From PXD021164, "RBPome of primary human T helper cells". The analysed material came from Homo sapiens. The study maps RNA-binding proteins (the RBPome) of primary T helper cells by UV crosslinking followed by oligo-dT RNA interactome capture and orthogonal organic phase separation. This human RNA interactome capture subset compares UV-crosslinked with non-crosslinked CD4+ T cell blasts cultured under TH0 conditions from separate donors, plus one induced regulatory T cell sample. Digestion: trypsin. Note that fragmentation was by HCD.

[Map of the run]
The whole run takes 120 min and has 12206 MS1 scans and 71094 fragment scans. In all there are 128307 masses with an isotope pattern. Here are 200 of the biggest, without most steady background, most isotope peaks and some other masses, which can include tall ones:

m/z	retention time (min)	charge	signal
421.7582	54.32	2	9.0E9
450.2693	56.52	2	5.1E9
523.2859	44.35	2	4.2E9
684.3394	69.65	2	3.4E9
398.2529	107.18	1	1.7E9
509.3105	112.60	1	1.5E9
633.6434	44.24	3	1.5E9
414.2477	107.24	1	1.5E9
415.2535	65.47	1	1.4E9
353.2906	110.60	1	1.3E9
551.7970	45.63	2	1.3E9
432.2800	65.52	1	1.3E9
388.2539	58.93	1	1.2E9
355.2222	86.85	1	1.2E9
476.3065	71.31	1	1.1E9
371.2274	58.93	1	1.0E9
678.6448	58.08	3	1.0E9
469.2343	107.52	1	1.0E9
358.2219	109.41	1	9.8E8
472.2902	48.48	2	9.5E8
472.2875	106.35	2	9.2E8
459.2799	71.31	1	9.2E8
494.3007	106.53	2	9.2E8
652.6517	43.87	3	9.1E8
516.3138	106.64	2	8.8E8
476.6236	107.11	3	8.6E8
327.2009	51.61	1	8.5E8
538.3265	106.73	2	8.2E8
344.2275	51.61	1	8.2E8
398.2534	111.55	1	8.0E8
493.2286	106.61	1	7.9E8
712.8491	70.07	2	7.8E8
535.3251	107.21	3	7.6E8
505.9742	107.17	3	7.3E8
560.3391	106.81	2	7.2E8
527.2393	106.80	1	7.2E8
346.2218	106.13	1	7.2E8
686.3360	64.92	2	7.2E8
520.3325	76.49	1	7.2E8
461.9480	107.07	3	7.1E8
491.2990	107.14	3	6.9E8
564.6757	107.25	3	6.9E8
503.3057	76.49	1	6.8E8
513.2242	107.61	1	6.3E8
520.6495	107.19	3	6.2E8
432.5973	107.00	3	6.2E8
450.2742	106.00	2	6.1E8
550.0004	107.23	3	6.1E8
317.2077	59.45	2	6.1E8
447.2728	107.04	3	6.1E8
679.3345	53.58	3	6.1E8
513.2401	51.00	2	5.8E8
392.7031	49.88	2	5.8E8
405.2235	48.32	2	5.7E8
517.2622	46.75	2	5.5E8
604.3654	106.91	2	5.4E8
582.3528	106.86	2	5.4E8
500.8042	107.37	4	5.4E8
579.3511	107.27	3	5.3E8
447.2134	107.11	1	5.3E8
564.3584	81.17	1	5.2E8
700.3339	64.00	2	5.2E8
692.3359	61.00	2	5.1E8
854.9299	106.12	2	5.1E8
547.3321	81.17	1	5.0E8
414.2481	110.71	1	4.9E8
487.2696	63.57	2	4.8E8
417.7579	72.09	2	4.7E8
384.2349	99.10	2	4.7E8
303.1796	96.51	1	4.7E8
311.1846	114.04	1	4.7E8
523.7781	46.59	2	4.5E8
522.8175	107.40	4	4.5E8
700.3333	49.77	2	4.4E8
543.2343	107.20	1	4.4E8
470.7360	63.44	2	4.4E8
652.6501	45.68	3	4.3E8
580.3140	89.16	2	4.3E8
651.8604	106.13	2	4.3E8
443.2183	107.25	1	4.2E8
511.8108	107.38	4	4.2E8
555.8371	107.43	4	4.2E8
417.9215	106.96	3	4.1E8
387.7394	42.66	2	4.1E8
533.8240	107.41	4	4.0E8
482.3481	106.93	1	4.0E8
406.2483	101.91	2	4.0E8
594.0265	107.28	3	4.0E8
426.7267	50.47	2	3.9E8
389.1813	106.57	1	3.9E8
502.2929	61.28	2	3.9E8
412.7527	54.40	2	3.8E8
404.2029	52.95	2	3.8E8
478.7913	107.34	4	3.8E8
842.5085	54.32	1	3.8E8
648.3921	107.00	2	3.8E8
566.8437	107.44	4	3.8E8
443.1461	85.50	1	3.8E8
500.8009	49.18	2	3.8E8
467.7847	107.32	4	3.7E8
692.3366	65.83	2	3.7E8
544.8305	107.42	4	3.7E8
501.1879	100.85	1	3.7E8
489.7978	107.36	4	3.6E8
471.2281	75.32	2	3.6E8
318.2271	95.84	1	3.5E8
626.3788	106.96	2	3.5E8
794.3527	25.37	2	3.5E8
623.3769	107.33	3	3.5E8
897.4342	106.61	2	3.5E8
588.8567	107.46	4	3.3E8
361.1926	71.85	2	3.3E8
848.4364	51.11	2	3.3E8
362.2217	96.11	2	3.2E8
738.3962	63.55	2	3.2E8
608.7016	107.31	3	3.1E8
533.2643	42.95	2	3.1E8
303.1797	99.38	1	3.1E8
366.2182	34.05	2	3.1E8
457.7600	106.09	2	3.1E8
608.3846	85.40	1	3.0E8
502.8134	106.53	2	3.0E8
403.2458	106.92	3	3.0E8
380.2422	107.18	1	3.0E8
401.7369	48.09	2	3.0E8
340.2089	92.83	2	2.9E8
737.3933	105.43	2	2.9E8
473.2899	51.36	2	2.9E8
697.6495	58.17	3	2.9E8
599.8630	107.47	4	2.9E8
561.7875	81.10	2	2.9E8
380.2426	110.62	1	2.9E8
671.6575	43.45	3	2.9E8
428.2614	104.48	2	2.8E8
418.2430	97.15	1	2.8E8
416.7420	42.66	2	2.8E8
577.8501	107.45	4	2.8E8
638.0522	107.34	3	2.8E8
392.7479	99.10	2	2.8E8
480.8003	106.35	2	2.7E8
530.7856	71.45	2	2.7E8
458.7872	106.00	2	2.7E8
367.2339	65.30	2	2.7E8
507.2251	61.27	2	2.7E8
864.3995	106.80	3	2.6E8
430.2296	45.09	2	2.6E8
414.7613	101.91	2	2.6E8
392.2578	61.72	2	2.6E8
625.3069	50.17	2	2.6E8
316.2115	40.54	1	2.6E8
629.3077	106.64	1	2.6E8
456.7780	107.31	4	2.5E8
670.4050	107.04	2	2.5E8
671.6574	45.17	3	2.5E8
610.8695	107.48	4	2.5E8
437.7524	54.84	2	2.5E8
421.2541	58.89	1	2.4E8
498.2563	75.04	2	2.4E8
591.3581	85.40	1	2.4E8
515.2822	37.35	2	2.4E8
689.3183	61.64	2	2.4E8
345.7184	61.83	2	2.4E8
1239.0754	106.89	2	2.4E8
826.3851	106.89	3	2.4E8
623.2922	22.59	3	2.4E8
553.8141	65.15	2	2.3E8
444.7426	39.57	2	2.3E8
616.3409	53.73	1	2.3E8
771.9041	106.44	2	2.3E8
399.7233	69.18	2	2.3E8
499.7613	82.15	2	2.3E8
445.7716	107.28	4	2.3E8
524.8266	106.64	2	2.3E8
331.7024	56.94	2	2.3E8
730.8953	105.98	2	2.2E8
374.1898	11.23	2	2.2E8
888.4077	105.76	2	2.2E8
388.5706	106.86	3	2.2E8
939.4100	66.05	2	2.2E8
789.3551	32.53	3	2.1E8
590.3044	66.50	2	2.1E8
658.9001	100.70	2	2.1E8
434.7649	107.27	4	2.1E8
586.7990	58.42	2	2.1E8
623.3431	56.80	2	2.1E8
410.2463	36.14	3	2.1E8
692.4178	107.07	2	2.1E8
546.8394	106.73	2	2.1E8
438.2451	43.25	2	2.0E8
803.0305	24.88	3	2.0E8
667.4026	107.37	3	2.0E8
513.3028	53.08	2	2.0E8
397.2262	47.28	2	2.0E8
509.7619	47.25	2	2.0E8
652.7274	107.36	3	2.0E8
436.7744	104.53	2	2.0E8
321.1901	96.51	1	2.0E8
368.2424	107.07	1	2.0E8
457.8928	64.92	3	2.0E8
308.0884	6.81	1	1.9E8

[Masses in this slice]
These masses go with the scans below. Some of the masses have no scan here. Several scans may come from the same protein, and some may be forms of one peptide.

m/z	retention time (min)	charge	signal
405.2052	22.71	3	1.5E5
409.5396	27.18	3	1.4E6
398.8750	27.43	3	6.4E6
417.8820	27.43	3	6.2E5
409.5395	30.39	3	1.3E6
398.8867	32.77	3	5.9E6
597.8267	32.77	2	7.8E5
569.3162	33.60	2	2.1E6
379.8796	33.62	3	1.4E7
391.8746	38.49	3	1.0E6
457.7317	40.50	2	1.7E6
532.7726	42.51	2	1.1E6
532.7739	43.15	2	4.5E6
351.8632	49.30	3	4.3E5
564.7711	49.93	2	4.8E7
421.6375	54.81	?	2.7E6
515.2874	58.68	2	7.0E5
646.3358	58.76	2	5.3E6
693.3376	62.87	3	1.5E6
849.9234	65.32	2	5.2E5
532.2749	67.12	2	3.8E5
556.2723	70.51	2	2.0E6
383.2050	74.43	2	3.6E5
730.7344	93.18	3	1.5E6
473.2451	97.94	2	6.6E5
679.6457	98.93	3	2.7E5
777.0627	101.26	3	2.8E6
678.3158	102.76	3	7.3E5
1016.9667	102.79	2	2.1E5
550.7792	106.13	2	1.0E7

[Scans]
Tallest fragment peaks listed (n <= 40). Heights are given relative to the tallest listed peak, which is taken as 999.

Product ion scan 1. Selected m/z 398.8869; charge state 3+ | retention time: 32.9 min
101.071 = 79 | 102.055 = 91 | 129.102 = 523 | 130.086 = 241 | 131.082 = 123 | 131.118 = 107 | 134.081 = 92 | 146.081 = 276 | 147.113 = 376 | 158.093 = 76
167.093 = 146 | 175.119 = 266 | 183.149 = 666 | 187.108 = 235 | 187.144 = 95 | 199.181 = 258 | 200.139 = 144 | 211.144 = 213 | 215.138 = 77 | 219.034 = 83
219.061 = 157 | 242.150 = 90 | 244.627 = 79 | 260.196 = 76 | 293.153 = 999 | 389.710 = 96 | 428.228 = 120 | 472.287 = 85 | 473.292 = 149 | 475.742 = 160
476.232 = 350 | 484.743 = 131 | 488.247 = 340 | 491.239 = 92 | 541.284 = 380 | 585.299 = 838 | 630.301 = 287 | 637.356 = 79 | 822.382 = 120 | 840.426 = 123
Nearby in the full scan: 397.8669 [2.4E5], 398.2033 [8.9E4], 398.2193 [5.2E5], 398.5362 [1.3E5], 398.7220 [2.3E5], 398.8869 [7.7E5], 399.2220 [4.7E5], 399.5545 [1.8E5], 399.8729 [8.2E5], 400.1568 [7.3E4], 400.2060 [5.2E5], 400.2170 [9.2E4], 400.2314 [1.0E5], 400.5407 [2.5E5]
Likeliest peptide: ILQEH[Carbamidomethyl]EQIK - possible / ILQE[Carbamidomethyl]HEQIK - unlikely / ILQEHE[Carbamidomethyl]QIK - unlikely
Marked peaks, taking the likeliest candidate: 129.102 -> y1-H2O; 541.284 -> y8++; 147.113 -> y1; 476.232 -> y7-NH3++; 199.181 -> a2; 130.086 -> y1-NH3; 475.742 -> y7-H2O++; 484.743 -> y7++; 840.426 -> y6; 102.055 -> immonium E; 101.071 -> immonium Q; 260.196 -> y2

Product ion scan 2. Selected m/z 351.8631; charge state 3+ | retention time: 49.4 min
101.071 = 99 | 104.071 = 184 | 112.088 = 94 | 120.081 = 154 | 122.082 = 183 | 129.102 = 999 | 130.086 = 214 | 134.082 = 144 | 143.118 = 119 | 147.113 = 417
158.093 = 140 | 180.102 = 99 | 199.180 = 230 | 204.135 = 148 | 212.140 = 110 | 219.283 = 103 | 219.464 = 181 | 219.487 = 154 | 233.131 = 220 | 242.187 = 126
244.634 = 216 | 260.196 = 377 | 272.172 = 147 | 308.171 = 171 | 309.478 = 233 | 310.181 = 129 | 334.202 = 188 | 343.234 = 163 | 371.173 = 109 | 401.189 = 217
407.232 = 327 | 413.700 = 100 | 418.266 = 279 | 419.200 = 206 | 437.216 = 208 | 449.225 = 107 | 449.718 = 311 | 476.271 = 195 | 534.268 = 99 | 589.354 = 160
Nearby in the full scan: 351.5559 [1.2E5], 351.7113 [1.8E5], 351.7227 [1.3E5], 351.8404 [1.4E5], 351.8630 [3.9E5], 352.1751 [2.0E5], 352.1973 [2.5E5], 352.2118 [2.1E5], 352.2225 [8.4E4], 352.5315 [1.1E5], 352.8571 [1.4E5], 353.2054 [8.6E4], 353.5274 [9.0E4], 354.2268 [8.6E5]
Likeliest peptide: [Carbamidomethyl]-IHEPIM[Oxidation]LK - possible / IH[Carbamidomethyl]EPIM[Oxidation]LK - unlikely
Marked peaks, taking the likeliest candidate: 129.102 -> y1-H2O; 147.113 -> y1; 260.196 -> y2; 407.232 -> y3; 130.086 -> y1-NH3; 437.216 -> b3; 419.200 -> b3-H2O; 308.171 -> b2; 343.234 -> y3-CH4SO; 242.187 -> y2-H2O; 143.118 -> a1; 534.268 -> b4

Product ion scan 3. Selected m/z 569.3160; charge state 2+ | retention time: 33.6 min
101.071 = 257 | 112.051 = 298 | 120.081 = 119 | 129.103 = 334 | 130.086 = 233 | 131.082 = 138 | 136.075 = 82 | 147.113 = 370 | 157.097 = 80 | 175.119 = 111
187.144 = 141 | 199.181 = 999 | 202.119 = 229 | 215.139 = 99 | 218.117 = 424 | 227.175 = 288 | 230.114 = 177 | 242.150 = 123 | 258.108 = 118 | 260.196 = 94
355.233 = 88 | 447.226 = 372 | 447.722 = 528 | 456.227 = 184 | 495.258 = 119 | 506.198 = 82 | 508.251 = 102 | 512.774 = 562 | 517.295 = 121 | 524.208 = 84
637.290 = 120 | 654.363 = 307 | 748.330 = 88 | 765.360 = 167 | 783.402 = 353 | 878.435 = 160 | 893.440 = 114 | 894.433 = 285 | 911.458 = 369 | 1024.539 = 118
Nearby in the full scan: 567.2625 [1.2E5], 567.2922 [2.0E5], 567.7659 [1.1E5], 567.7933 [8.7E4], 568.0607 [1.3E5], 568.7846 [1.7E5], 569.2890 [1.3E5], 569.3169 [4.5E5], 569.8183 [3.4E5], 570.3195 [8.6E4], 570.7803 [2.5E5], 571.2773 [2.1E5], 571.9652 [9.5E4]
Likeliest peptide: ILQEHEQIK - confident
Marked peaks: 199.181 -> a2; 512.774 -> y8++; 447.722 -> y7-NH3++; 447.226 -> y7-H2O++; 147.113 -> y1; 911.458 -> y7; 783.402 -> y6; 129.103 -> y1-H2O; 654.363 -> y5; 227.175 -> b2; 894.433 -> y7-NH3; 101.071 -> immonium Q; 130.086 -> y1-NH3; 456.227 -> y7++; 230.114 -> int QE-CO; 878.435 -> b7; 242.150 -> int LQ; 517.295 -> y4; 1024.539 -> y8; 258.108 -> int QE; 893.440 -> y7-H2O; 508.251 -> int LQEH; 260.196 -> y2; 355.233 -> b3; 524.208 -> int QEHE

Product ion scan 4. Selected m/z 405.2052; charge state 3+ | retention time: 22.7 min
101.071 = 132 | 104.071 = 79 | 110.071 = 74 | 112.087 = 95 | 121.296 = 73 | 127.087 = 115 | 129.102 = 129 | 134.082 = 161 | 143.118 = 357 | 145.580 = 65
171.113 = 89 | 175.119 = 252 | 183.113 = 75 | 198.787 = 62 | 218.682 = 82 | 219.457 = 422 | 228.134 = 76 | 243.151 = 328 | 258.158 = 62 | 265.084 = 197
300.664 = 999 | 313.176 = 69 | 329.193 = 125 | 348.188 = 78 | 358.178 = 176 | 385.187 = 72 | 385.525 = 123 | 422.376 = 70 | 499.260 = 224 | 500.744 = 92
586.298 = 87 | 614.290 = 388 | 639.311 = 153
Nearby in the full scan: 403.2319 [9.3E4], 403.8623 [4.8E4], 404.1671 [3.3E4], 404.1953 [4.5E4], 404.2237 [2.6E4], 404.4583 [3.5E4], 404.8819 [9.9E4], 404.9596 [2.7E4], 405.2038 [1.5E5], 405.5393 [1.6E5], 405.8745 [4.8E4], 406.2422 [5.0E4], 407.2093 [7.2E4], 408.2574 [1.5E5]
Likeliest peptide: [Carbamidomethyl]-RGLDDDRGPR - likely / RGLD[Carbamidomethyl]DDRGPR - unlikely
Marked peaks, taking the likeliest candidate: 300.664 -> y5++; 614.290 -> b5; 143.118 -> int GL-CO; 243.151 -> y4++; 175.119 -> y1; 499.260 -> b4; 358.178 -> y6++; 329.193 -> y3; 112.087 -> immonium R-NH3; 500.744 -> y9++; 171.113 -> int GL; 586.298 -> a5

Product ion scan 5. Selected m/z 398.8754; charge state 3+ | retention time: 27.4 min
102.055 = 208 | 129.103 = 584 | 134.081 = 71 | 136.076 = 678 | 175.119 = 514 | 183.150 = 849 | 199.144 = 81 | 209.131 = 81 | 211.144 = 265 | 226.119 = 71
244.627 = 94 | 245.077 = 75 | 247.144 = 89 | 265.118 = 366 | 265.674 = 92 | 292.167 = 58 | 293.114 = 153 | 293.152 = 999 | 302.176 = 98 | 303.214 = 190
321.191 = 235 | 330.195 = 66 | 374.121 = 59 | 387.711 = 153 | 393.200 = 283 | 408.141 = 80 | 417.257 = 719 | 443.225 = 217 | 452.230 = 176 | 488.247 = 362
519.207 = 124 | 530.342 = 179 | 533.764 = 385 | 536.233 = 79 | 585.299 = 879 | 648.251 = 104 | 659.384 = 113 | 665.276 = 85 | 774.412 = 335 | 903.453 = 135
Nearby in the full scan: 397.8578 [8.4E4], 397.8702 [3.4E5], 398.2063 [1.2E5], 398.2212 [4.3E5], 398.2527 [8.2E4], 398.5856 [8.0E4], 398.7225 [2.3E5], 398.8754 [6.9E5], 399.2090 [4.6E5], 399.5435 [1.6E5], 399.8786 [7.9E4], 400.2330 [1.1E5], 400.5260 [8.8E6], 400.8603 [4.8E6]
Likeliest peptide: KYEDEINKR - confident
Marked peaks: 417.257 -> y3; 136.076 -> immonium Y; 175.119 -> y1; 533.764 -> y8++; 265.118 -> int YE-CO; 774.412 -> y6; 393.200 -> precursor-NH3+++; 321.191 -> y5-H2O++; 443.225 -> y7-H2O++; 102.055 -> immonium E; 303.214 -> y2; 530.342 -> y4; 452.230 -> y7++; 387.711 -> y6++; 293.114 -> int YE; 903.453 -> y7; 519.207 -> b4-NH3; 659.384 -> y5; 648.251 -> b5-NH3; 265.674 -> y4++; 665.276 -> b5; 209.131 -> y3++; 408.141 -> int YED; 536.233 -> b4; 245.077 -> int ED; 330.195 -> y5++; 374.121 -> int EDE; 292.167 -> b2

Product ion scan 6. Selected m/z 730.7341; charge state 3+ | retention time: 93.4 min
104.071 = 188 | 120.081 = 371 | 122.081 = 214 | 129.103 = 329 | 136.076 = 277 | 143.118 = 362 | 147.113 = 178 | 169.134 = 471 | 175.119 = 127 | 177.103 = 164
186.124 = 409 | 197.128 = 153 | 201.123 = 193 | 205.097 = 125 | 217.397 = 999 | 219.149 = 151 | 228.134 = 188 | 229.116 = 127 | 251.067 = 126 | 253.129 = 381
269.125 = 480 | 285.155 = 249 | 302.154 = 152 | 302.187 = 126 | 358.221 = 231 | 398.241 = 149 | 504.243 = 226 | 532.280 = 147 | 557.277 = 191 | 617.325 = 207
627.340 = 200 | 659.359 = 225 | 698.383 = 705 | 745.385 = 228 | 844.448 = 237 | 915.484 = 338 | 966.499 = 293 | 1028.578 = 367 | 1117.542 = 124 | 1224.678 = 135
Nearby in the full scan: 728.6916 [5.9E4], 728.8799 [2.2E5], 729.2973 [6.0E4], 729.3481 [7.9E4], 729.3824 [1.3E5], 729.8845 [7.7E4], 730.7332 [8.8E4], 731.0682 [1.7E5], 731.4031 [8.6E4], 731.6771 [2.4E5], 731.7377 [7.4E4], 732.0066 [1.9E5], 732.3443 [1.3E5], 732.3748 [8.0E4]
Likeliest peptide: [Carbamidomethyl]-LGGLTQAPGNPVLAVQINQDK - likely
Marked peaks: 698.383 -> b7; 269.125 -> int PGN; 1028.578 -> y9; 143.118 -> a1; 915.484 -> y8; 129.103 -> y1-H2O; 966.499 -> b10; 285.155 -> b3; 844.448 -> y7; 745.385 -> y6; 504.243 -> y4; 617.325 -> y5; 627.340 -> b6; 228.134 -> b2; 147.113 -> y1; 398.241 -> b4; 1224.678 -> y11

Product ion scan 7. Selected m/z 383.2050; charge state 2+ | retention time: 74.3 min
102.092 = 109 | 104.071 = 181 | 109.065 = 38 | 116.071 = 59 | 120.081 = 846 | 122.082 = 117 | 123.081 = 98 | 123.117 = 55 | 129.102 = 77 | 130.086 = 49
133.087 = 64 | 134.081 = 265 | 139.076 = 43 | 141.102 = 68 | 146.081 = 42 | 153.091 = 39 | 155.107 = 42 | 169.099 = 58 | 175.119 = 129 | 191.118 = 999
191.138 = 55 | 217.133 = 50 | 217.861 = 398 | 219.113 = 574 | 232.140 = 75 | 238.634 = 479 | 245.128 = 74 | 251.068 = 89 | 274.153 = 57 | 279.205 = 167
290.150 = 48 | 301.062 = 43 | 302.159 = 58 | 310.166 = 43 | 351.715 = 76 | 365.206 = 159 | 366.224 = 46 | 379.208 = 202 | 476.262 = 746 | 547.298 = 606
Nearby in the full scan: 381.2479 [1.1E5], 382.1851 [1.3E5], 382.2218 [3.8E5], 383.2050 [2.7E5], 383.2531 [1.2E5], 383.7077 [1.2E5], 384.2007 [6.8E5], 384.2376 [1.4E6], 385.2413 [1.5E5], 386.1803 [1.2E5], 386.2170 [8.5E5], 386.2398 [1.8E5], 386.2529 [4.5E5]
Likeliest peptide: AFAPFGR - confident
Marked peaks: 191.118 -> a2; 120.081 -> immonium F; 476.262 -> y4; 547.298 -> y5; 219.113 -> b2; 238.634 -> y4++; 379.208 -> y3; 175.119 -> y1; 232.140 -> y2; 245.128 -> int PF; 141.102 -> int AP-CO; 169.099 -> int AP; 274.153 -> y5++; 217.133 -> int PF-CO; 290.150 -> b3

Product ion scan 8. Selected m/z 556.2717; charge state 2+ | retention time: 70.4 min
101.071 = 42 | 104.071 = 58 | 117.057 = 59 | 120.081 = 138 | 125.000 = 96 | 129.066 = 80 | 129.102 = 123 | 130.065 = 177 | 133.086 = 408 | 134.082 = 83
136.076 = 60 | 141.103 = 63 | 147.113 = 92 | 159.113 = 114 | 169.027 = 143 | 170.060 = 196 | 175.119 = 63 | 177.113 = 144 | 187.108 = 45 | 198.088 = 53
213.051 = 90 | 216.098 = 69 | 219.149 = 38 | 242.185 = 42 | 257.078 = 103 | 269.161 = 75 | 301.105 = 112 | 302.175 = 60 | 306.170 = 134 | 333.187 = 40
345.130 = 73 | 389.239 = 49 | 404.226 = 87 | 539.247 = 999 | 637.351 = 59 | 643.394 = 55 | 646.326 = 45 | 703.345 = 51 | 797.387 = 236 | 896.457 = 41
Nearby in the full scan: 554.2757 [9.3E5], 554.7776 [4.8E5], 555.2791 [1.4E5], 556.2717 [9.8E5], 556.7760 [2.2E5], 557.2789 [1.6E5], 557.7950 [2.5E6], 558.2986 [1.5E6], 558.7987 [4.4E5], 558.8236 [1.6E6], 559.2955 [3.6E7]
Likeliest peptide: AGSVC[Carbamidomethyl]TFLEK - probable
Marked peaks: 797.387 -> y6; 120.081 -> immonium F; 129.102 -> y1-H2O; 147.113 -> y1; 129.066 -> b2; 216.098 -> b3; 637.351 -> y5; 198.088 -> b3-H2O; 389.239 -> y3; 101.071 -> a2; 896.457 -> y7

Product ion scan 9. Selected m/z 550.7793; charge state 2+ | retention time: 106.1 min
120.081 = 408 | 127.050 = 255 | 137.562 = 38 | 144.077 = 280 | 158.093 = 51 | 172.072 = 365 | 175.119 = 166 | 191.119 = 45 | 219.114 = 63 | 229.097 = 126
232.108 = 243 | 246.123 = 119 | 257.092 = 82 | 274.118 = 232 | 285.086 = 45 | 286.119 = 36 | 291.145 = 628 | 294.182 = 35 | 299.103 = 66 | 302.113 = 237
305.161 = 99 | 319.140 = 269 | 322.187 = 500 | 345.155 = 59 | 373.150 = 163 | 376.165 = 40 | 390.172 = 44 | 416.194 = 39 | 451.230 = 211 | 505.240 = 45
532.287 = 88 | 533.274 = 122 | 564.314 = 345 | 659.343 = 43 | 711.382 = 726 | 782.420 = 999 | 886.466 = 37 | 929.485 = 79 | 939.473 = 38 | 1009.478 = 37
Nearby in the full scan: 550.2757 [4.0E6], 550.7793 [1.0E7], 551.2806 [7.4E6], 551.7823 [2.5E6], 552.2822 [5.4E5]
Likeliest peptide: [Carbamidomethyl]-NFAFLEFR - likely
Marked peaks: 782.420 -> y6; 711.382 -> y5; 291.145 -> a2; 322.187 -> y2; 120.081 -> immonium F; 172.072 -> b1; 564.314 -> y4; 144.077 -> a1; 319.140 -> b2; 302.113 -> b2-NH3; 451.230 -> y3; 175.119 -> y1; 373.150 -> b3-NH3; 305.161 -> y2-NH3; 929.485 -> y7; 219.114 -> int FA; 158.093 -> y1-NH3; 191.119 -> int FA-CO

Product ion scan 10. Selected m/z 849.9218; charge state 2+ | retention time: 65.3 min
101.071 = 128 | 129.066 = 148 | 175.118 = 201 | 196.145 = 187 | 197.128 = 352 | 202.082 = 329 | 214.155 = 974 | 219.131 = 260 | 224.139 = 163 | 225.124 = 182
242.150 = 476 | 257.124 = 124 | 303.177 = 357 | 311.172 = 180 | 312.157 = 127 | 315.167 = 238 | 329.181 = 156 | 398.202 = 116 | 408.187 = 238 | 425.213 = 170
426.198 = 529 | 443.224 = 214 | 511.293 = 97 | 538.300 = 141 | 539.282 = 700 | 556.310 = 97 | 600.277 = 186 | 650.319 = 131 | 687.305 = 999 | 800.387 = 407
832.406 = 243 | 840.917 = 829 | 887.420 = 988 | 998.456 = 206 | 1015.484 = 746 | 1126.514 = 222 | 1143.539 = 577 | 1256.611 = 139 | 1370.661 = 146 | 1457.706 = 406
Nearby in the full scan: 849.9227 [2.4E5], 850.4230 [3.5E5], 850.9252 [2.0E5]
Likeliest peptide: QISNLQQSISD[Dehydrated]AEQR - likely / QISNLQQSISDAE[Dehydrated]QR - unlikely
Marked peaks, taking the likeliest candidate: 687.305 -> y6; 887.420 -> y8; 214.155 -> a2; 840.917 -> precursor-H2O++; 1015.484 -> y9; 539.282 -> b5-NH3; 1143.539 -> y10; 426.198 -> b4-NH3; 242.150 -> b2; 800.387 -> y7; 1457.706 -> y13; 303.177 -> y2; 202.082 -> int SN; 315.167 -> int ISN; 1126.514 -> y10-NH3; 443.224 -> b4; 998.456 -> y9-NH3; 175.118 -> y1; 600.277 -> y5; 225.124 -> b2-NH3; 311.172 -> b3-H2O; 425.213 -> b4-H2O; 224.139 -> b2-H2O; 329.181 -> b3; 1370.661 -> y12; 538.300 -> b5-H2O; 1256.611 -> y11; 101.071 -> a1; 312.157 -> b3-NH3; 257.124 -> int QQ; 556.310 -> b5

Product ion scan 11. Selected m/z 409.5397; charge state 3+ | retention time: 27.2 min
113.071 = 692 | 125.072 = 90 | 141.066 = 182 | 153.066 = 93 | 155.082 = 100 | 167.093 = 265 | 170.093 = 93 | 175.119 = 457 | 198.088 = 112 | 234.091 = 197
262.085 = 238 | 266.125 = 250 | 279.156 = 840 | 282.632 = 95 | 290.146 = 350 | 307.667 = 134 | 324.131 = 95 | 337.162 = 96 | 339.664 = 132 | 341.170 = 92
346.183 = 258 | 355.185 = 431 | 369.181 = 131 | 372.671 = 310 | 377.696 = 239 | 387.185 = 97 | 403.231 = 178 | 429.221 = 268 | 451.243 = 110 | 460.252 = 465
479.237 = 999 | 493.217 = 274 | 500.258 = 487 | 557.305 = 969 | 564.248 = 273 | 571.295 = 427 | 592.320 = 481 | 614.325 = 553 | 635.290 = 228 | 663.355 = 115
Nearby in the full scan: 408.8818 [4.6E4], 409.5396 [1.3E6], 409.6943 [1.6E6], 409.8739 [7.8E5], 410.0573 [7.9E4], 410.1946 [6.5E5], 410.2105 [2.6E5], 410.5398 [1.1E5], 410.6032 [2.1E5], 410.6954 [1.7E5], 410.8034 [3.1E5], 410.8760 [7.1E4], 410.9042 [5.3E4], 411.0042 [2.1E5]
Likeliest peptide: H[Carbamidomethyl]AAAALAAM[Oxidation]NGR - possible / [Carbamidomethyl]-HAAAALAAM[Oxidation]NGR - unlikely
Marked peaks, taking the likeliest candidate: 479.237 -> b5; 500.258 -> y5-CH4SO; 592.320 -> b6; 175.119 -> y1; 571.295 -> y6-CH4SO; 493.217 -> y4; 564.248 -> y5; 429.221 -> y4-CH4SO; 167.093 -> a1; 346.183 -> y3; 266.125 -> b2; 635.290 -> y6; 663.355 -> b7; 451.243 -> a5; 337.162 -> b3; 282.632 -> y5++

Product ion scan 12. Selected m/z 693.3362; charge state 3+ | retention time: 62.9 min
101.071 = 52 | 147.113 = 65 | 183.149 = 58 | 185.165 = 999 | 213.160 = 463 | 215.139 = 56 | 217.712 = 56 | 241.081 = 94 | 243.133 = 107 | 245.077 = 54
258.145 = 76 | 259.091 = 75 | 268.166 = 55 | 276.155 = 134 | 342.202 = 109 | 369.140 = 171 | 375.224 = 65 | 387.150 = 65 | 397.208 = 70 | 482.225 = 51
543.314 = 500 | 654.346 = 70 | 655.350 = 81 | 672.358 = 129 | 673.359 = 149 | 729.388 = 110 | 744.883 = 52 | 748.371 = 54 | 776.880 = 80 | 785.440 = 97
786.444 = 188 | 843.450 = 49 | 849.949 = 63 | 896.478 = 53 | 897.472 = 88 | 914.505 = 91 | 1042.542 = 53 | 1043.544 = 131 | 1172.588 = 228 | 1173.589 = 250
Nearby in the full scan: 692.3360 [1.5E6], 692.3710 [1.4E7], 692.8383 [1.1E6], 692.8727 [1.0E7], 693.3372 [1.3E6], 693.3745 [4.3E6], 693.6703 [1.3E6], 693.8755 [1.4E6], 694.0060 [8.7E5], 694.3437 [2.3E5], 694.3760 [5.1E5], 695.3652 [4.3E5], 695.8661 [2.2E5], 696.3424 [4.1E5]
Likeliest peptide: EDAPIGPH[Carbamidomethyl]LQSM[Oxidation]PSEQIR - unlikely
Marked peaks: 729.388 -> y6; 776.880 -> y13++; 245.077 -> b2; 748.371 -> y12++; 744.883 -> y13-CH4SO++; 101.071 -> immonium Q

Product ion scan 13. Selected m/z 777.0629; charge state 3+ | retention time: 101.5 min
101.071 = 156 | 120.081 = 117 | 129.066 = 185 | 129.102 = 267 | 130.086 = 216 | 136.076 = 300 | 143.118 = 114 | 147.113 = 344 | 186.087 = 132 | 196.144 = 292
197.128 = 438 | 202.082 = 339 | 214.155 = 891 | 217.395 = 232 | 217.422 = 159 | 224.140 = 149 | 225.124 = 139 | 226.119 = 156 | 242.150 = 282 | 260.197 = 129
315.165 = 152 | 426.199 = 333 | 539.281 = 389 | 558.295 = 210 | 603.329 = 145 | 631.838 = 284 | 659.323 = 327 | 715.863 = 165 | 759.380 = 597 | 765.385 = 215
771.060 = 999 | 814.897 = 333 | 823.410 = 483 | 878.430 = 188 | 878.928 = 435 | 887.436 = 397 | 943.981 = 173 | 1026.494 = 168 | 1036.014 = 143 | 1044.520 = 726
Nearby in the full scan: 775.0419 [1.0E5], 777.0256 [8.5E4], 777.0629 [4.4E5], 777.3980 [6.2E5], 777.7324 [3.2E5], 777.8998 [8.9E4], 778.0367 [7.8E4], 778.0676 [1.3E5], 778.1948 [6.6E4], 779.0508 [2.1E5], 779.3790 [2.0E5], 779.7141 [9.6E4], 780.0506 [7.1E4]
Likeliest peptide: QISNLQQSISDAEQRGENALK - confident
Marked peaks: 771.060 -> precursor-H2O+++; 214.155 -> a2; 1044.520 -> y19++; 759.380 -> y14++; 823.410 -> y15++; 878.928 -> y16-NH3++; 887.436 -> y16++; 539.281 -> b5-NH3; 147.113 -> y1; 202.082 -> int SN; 814.897 -> y15-NH3++; 426.199 -> b4-NH3; 659.323 -> y12++; 242.150 -> b2; 129.102 -> y1-H2O; 130.086 -> y1-NH3; 558.295 -> y10++; 878.430 -> b16++; 943.981 -> y17++; 1026.494 -> b19-H2O++; 715.863 -> y13++; 101.071 -> a1; 315.165 -> int ISN; 224.140 -> b2-H2O; 1036.014 -> y19-NH3++; 225.124 -> b2-NH3; 186.087 -> int NA; 260.197 -> y2

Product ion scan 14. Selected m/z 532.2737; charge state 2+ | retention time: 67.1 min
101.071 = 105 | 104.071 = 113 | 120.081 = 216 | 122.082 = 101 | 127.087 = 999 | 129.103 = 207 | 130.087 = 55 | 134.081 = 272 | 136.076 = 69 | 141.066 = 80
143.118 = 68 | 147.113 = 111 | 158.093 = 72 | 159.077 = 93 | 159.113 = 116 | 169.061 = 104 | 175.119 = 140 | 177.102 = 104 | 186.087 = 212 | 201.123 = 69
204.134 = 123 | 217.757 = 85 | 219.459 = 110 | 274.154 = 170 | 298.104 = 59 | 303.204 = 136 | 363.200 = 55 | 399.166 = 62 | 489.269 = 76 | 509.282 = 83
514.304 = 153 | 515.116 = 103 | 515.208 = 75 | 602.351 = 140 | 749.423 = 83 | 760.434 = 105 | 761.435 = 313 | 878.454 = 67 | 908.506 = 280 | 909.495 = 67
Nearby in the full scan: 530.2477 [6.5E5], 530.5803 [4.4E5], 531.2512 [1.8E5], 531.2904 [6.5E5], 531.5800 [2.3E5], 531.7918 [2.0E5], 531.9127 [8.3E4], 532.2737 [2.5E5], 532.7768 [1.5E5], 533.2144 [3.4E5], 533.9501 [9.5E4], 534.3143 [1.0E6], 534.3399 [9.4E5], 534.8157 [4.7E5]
Likeliest peptide: ANEFLE[Carbamidomethyl]VGK - probable
Marked peaks: 120.081 -> immonium F; 186.087 -> b2; 129.103 -> y1-H2O; 602.351 -> y5; 303.204 -> y3; 204.134 -> y2; 147.113 -> y1; 169.061 -> b2-NH3; 749.423 -> y6; 489.269 -> y4; 158.093 -> a2; 878.454 -> y7; 298.104 -> b3-NH3; 130.087 -> y1-NH3

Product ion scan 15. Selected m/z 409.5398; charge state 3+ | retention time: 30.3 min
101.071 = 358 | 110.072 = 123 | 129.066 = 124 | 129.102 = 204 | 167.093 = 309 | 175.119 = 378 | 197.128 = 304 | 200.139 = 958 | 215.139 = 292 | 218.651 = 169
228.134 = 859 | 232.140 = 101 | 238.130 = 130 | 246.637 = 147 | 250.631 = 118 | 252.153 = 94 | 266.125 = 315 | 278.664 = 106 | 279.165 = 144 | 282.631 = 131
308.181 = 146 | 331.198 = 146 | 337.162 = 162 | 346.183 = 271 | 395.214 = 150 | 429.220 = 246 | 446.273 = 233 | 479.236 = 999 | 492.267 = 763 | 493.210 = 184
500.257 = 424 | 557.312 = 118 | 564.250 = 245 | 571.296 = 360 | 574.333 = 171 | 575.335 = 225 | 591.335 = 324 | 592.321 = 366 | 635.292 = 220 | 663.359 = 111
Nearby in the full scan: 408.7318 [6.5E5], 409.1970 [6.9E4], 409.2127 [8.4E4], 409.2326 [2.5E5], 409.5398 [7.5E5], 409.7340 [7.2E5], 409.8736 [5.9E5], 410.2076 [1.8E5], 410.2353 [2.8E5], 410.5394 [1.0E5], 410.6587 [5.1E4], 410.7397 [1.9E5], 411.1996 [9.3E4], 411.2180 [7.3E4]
Likeliest peptide: H[Carbamidomethyl]AAAALAAM[Oxidation]NGR - possible / [Carbamidomethyl]-HAAAALAAM[Oxidation]NGR - unlikely
Marked peaks, taking the likeliest candidate: 479.236 -> b5; 500.257 -> y5-CH4SO; 175.119 -> y1; 592.321 -> b6; 571.296 -> y6-CH4SO; 266.125 -> b2; 167.093 -> a1; 346.183 -> y3; 429.220 -> y4-CH4SO; 564.250 -> y5; 635.292 -> y6; 337.162 -> b3; 282.631 -> y5++; 238.130 -> a2; 110.072 -> immonium H; 250.631 -> y5-CH4SO++; 663.359 -> b7; 232.140 -> y2

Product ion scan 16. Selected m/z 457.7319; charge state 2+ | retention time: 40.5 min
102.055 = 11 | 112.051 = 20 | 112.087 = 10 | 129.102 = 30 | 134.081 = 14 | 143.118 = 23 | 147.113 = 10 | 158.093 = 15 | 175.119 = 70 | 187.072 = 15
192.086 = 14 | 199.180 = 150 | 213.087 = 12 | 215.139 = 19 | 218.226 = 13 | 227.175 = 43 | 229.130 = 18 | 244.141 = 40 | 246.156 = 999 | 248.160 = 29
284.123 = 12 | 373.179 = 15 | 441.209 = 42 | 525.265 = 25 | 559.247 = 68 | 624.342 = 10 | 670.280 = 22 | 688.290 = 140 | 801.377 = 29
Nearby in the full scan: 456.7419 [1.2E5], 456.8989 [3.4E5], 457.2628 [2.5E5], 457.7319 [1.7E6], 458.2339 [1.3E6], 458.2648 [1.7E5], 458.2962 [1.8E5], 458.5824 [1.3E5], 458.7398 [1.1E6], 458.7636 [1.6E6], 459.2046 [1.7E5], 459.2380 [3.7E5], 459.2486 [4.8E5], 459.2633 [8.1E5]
Likeliest peptide: LLEGEES[Dehydrated]R - probable
Marked peaks: 199.180 -> a2; 688.290 -> y6; 175.119 -> y1; 559.247 -> y5; 227.175 -> b2; 244.141 -> y2; 801.377 -> y7; 670.280 -> y6-H2O; 373.179 -> y3; 158.093 -> y1-NH3; 102.055 -> immonium E; 112.087 -> immonium R-NH3

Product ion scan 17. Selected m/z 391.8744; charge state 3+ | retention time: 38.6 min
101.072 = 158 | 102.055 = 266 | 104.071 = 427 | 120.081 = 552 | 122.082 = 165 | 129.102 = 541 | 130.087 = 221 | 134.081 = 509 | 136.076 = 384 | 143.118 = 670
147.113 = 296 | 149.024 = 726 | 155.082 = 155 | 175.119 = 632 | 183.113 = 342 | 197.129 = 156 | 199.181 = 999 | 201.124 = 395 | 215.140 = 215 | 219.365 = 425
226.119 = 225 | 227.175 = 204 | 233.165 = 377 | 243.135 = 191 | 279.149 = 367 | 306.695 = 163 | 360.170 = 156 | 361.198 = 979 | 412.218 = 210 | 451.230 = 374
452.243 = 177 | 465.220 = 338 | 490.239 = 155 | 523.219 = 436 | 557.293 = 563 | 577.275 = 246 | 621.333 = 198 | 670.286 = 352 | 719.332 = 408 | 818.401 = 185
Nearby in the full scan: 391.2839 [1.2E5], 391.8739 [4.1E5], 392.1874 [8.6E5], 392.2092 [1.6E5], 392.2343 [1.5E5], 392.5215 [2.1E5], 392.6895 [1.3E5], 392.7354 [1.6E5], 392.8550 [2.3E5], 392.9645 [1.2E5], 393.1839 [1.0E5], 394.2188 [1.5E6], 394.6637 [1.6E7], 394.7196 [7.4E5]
Likeliest peptide: LIEVDDE[Carbamidomethyl]RK - unlikely / LIEVD[Carbamidomethyl]DERK - unlikely / LIEVDD[Carbamidomethyl]ERK - unlikely
Marked peaks, taking the likeliest candidate: 199.181 -> a2; 129.102 -> y1-H2O; 719.332 -> y5; 465.220 -> y7-H2O++; 147.113 -> y1; 102.055 -> immonium E; 130.087 -> y1-NH3; 227.175 -> b2; 818.401 -> y6; 360.170 -> y5++

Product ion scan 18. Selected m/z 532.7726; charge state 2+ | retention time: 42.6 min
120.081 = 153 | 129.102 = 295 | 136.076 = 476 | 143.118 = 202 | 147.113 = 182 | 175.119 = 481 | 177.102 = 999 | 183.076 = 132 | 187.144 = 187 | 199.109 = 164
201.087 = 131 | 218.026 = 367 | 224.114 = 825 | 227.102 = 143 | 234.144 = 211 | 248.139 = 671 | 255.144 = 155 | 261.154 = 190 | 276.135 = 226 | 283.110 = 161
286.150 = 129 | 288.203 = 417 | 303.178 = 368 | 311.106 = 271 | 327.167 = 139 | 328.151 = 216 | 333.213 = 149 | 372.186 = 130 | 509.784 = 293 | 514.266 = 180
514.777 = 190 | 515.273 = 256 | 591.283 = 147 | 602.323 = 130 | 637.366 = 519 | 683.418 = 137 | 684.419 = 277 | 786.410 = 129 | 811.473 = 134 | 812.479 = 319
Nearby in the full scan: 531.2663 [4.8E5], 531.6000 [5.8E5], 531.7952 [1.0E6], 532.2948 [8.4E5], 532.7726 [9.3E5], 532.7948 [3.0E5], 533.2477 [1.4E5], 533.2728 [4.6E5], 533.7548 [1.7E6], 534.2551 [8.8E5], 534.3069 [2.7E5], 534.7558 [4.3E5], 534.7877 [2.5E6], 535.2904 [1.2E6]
Likeliest peptide: ITTM[Oxidation]QLE[Carbamidomethyl]R - unlikely / [Carbamidomethyl]-ITTM[Oxidation]QLER - unlikely
Marked peaks, taking the likeliest candidate: 175.119 -> y1; 187.144 -> a2; 591.283 -> b5; 602.323 -> y4; 786.410 -> y6-CH4SO

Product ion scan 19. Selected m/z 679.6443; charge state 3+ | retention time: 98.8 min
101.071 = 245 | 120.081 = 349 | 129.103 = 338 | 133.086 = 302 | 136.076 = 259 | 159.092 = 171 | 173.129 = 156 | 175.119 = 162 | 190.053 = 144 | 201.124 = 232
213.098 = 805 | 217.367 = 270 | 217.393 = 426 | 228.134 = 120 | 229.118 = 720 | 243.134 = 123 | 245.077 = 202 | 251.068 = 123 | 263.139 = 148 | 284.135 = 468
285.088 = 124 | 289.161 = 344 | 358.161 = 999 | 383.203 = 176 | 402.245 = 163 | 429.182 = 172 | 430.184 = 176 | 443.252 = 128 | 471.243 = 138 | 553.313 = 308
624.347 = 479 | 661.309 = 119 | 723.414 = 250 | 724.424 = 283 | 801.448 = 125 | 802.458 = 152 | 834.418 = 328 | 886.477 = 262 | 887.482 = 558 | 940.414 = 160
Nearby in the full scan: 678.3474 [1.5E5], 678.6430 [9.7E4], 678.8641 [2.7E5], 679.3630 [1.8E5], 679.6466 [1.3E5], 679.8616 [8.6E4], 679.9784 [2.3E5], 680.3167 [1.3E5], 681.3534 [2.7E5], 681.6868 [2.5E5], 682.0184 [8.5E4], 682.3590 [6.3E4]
Likeliest peptide: WDAENAIQQM[Oxidation]GGQW[Trp->Kynurenin]LGGR - unlikely
Marked peaks: 289.161 -> y3; 834.418 -> y8; 101.071 -> immonium Q; 159.092 -> immonium W; 402.245 -> y4; 175.119 -> y1

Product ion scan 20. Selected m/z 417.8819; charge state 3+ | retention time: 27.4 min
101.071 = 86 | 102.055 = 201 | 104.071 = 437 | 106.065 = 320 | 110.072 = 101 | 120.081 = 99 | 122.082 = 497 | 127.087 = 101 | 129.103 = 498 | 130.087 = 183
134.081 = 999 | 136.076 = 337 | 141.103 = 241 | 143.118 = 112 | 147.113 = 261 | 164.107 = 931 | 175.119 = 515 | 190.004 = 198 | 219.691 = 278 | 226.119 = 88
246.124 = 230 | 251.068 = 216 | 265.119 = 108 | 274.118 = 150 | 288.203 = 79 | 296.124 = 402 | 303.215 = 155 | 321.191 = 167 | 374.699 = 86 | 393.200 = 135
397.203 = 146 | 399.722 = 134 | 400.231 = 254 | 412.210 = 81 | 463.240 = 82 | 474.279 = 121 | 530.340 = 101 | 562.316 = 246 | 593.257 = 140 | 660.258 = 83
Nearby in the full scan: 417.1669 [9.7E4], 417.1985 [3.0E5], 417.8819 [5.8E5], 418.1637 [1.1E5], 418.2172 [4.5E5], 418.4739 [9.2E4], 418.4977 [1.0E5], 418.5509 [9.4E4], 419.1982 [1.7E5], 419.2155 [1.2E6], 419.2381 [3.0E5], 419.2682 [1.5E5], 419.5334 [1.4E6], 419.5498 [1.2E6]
Likeliest peptide: KYE[Carbamidomethyl]DEINKR - possible / KYED[Carbamidomethyl]EINKR - unlikely
Marked peaks, taking the likeliest candidate: 175.119 -> y1; 136.076 -> immonium Y; 400.231 -> y3-NH3; 102.055 -> immonium E; 321.191 -> y5-H2O++; 303.215 -> y2; 593.257 -> b4; 530.340 -> y4; 412.210 -> precursor-NH3+++

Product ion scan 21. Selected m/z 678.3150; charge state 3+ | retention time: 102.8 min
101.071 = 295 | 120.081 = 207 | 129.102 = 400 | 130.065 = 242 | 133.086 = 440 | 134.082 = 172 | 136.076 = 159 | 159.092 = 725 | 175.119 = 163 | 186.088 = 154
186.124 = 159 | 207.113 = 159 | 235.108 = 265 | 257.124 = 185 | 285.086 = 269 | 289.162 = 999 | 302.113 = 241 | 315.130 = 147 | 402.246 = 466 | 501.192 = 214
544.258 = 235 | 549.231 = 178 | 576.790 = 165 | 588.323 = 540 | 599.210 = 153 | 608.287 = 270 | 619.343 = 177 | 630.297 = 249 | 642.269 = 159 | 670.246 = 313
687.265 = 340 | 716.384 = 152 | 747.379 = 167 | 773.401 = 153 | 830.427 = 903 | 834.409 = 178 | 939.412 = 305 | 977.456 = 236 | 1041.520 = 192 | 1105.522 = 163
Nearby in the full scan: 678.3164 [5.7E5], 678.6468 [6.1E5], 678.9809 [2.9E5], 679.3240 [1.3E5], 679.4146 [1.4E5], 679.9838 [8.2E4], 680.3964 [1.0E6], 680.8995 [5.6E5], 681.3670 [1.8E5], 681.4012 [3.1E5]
Likeliest peptide: WDAENAIQQM[Oxidation]GGQWLGGR - confident
Marked peaks: 289.162 -> y3; 830.427 -> y8; 159.092 -> immonium W; 588.323 -> y5; 402.246 -> y4; 670.246 -> b6-NH3; 101.071 -> immonium Q; 302.113 -> b2; 977.456 -> y9; 1041.520 -> y10-CH4SO; 257.124 -> int QQ; 175.119 -> y1; 1105.522 -> y10; 186.088 -> int NA; 599.210 -> b5-NH3; 773.401 -> y7; 716.384 -> y6; 315.130 -> int AEN

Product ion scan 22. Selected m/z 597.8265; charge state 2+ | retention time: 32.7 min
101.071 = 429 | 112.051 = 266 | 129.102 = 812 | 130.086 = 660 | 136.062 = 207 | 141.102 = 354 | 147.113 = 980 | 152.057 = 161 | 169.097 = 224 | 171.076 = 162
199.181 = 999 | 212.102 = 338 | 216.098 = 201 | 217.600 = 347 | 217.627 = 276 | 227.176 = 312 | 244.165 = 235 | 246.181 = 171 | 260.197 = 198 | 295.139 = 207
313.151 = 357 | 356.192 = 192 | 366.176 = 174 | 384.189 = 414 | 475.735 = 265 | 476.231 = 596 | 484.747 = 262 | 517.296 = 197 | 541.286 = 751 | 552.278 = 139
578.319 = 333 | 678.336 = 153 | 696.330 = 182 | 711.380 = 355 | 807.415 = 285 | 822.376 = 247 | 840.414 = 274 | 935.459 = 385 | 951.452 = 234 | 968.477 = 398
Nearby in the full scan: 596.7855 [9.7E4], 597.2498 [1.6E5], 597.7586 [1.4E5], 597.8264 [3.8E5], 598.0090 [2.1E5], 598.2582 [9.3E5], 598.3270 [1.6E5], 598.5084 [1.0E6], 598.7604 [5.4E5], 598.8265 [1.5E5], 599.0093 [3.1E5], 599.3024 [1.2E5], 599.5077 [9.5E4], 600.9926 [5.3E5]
Relative to scan 3, this peptide measures about 57.02 Da heavier. Recurring here: that scan's b2, y1, y2 and y4. Shifted by that mass, divided by the ion's charge: that scan's b7 to 935.459, y5 to 711.380, y6 to 840.414, y7 to 968.477, y7++ to 484.747.
Likeliest peptide: ILQEH[Carbamidomethyl]EQIK - likely
Marked peaks: 199.181 -> a2; 147.113 -> y1; 129.102 -> y1-H2O; 541.286 -> y8++; 130.086 -> y1-NH3; 476.231 -> y7-NH3++; 101.071 -> immonium Q; 968.477 -> y7; 935.459 -> b7; 711.380 -> y5; 227.176 -> b2; 840.414 -> y6; 475.735 -> y7-H2O++; 484.747 -> y7++; 951.452 -> y7-NH3; 260.197 -> y2; 517.296 -> y4; 356.192 -> y5++

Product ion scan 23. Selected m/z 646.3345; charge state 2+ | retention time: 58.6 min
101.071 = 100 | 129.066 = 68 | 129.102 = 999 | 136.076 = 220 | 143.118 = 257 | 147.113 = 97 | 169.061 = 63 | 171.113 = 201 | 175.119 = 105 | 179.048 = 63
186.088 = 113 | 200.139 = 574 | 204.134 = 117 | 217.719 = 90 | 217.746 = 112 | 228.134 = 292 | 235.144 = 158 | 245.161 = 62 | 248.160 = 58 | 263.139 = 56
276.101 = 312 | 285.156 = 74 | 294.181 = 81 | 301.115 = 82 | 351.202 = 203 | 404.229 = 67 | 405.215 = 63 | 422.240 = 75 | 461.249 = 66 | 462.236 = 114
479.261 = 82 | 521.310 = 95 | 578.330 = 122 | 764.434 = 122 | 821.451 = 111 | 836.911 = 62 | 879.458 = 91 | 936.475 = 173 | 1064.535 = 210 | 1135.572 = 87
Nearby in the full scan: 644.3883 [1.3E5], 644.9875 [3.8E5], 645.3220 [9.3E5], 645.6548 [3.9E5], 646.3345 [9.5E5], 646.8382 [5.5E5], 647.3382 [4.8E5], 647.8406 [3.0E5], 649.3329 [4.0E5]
Likeliest peptide: [Carbamidomethyl]-VAGQDGSVVQFK - likely
Marked peaks: 129.102 -> a1; 200.139 -> a2; 228.134 -> b2; 1064.535 -> y10; 764.434 -> y7; 186.088 -> int GQ; 101.071 -> immonium Q; 147.113 -> y1; 521.310 -> y4; 879.458 -> y8; 1135.572 -> y11; 301.115 -> int GQD; 294.181 -> y2; 422.240 -> y3; 285.156 -> b3; 129.066 -> int AG; 404.229 -> y3-H2O; 405.215 -> y3-NH3

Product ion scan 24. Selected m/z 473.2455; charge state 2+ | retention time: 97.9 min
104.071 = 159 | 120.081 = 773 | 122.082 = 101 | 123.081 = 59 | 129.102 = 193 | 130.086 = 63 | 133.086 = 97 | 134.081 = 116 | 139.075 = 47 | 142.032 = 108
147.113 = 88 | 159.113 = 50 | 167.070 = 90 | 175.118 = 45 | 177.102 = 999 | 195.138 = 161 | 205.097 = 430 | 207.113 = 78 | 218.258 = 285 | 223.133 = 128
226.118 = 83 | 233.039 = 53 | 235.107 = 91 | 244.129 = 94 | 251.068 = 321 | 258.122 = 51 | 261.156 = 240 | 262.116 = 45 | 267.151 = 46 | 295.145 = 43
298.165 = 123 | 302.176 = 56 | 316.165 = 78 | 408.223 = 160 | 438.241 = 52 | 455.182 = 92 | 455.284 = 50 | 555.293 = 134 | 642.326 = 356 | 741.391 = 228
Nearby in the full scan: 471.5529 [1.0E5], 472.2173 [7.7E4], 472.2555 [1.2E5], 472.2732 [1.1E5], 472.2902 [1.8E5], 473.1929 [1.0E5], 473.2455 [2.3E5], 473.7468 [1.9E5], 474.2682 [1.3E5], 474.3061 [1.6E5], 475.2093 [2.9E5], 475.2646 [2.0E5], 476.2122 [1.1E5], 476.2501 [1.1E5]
Likeliest peptide: GFVSFFNK - confident
Marked peaks: 177.102 -> a2; 120.081 -> immonium F; 205.097 -> b2; 642.326 -> y5; 261.156 -> y2; 741.391 -> y6; 129.102 -> y1-H2O; 408.223 -> y3; 555.293 -> y4; 244.129 -> y2-NH3; 235.107 -> int SF; 147.113 -> y1; 207.113 -> int SF-CO; 130.086 -> y1-NH3; 267.151 -> int FF-CO; 295.145 -> int FF

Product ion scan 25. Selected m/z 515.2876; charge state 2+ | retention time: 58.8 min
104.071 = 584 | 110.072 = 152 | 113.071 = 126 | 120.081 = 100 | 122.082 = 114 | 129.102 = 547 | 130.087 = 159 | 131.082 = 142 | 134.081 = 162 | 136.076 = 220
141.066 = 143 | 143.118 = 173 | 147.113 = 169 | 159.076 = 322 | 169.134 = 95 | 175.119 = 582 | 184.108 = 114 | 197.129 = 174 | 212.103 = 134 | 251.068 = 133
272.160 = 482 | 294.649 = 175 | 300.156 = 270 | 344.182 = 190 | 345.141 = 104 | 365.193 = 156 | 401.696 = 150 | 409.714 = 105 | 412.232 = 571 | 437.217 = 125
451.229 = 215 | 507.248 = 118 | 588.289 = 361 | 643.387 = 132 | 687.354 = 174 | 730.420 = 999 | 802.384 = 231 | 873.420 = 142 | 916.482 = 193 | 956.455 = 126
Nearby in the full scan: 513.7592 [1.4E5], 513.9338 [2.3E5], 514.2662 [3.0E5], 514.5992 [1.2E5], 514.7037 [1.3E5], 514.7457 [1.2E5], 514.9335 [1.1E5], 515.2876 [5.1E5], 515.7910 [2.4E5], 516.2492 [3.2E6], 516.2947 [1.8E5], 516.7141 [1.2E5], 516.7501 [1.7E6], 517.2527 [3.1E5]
Likeliest peptide: LE[Carbamidomethyl]SLNIQR - probable
Marked peaks: 730.420 -> y6; 175.119 -> y1; 272.160 -> a2; 300.156 -> b2; 916.482 -> y7; 643.387 -> y5

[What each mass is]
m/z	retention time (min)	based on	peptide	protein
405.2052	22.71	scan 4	[Carbamidomethyl]-RGLDDDRGPR (uncertain)	EIF3A, if the peptide is right
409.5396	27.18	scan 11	H[Carbamidomethyl]AAAALAAM[Oxidation]NGR (only a guess)	TIA1, if the peptide is right
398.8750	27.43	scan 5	KYEDEINKR	KRT1 (or a close relative), a contaminant
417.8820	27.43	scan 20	KYE[Carbamidomethyl]DEINKR (only a guess)	KRT1 (or a close relative), a contaminant, if the peptide is right
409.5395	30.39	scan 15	H[Carbamidomethyl]AAAALAAM[Oxidation]NGR (uncertain)	TIA1, if the peptide is right
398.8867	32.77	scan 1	ILQEH[Carbamidomethyl]EQIK (only a guess)	EIF3A, if the peptide is right
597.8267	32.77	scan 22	ILQEH[Carbamidomethyl]EQIK (uncertain)	EIF3A, if the peptide is right
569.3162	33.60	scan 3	ILQEHEQIK	EIF3A
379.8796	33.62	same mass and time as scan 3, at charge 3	ILQEHEQIK	EIF3A
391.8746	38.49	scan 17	LIEVDDE[Carbamidomethyl]RK (only a guess)	RPS6, if the peptide is right
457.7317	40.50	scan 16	LLEGEES[Dehydrated]R	KRT1 (or a close relative), a contaminant
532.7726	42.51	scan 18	ITTM[Oxidation]QLE[Carbamidomethyl]R (only a guess)	EIF3A, if the peptide is right
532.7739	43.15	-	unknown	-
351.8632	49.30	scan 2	[Carbamidomethyl]-IHEPIM[Oxidation]LK (only a guess)	EIF3A, if the peptide is right
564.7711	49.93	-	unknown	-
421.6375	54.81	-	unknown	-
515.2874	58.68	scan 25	LE[Carbamidomethyl]SLNIQR	EIF3A
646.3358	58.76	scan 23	[Carbamidomethyl]-VAGQDGSVVQFK (uncertain)	SUMO3 (or a close relative), if the peptide is right
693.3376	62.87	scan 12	EDAPIGPH[Carbamidomethyl]LQSM[Oxidation]PSEQIR (only a guess)	EIF3A, if the peptide is right
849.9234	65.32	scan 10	QISNLQQSISD[Dehydrated]AEQR (site uncertain)	KRT1 (or a close relative), a contaminant
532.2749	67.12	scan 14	ANEFLE[Carbamidomethyl]VGK	EIF3A
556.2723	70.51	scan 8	AGSVC[Carbamidomethyl]TFLEK	DDX60L
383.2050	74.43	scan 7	AFAPFGR	TIA1
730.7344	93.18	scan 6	[Carbamidomethyl]-LGGLTQAPGNPVLAVQINQDK (uncertain)	U2AF2, if the peptide is right
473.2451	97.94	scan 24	GFVSFFNK	TIA1
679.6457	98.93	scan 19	WDAENAIQQM[Oxidation]GGQW[Trp->Kynurenin]LGGR (only a guess)	TIA1, if the peptide is right
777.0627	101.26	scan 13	QISNLQQSISDAEQRGENALK	KRT1 (or a close relative), a contaminant
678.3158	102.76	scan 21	WDAENAIQQM[Oxidation]GGQWLGGR	TIA1
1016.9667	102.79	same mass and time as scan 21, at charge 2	WDAENAIQQM[Oxidation]GGQWLGGR	TIA1
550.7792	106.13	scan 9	[Carbamidomethyl]-NFAFLEFR (uncertain)	U2AF2, if the peptide is right

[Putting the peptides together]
- Scans 3, 14 and 25: 3 peptides of Eukaryotic translation initiation factor 3 subunit A (EIF3A, Q14152). These scans cover residues 15-23, 582-589 and 624-632 of its 1382 residues. Scans 1, 2, 4, 12, 18 and 22 may belong here too.
- Scans 5, 10, 13 and 16: 4 peptides of Keratin, type II cytoskeletal 1 (KRT1, P04264), a common contaminant. These scans cover residues 269-277, 418-438 and 485-492 of its 644 residues. 2 of the peptides could also come from a close relative. Scan 20 may belong here too.
- Scans 7, 21 and 24: 3 peptides of Cytotoxic granule associated RNA binding protein TIA1 (TIA1, P31483). These scans cover residues 125-131 and 150-175 of its 386 residues. Scans 11, 15 and 19 may belong here too.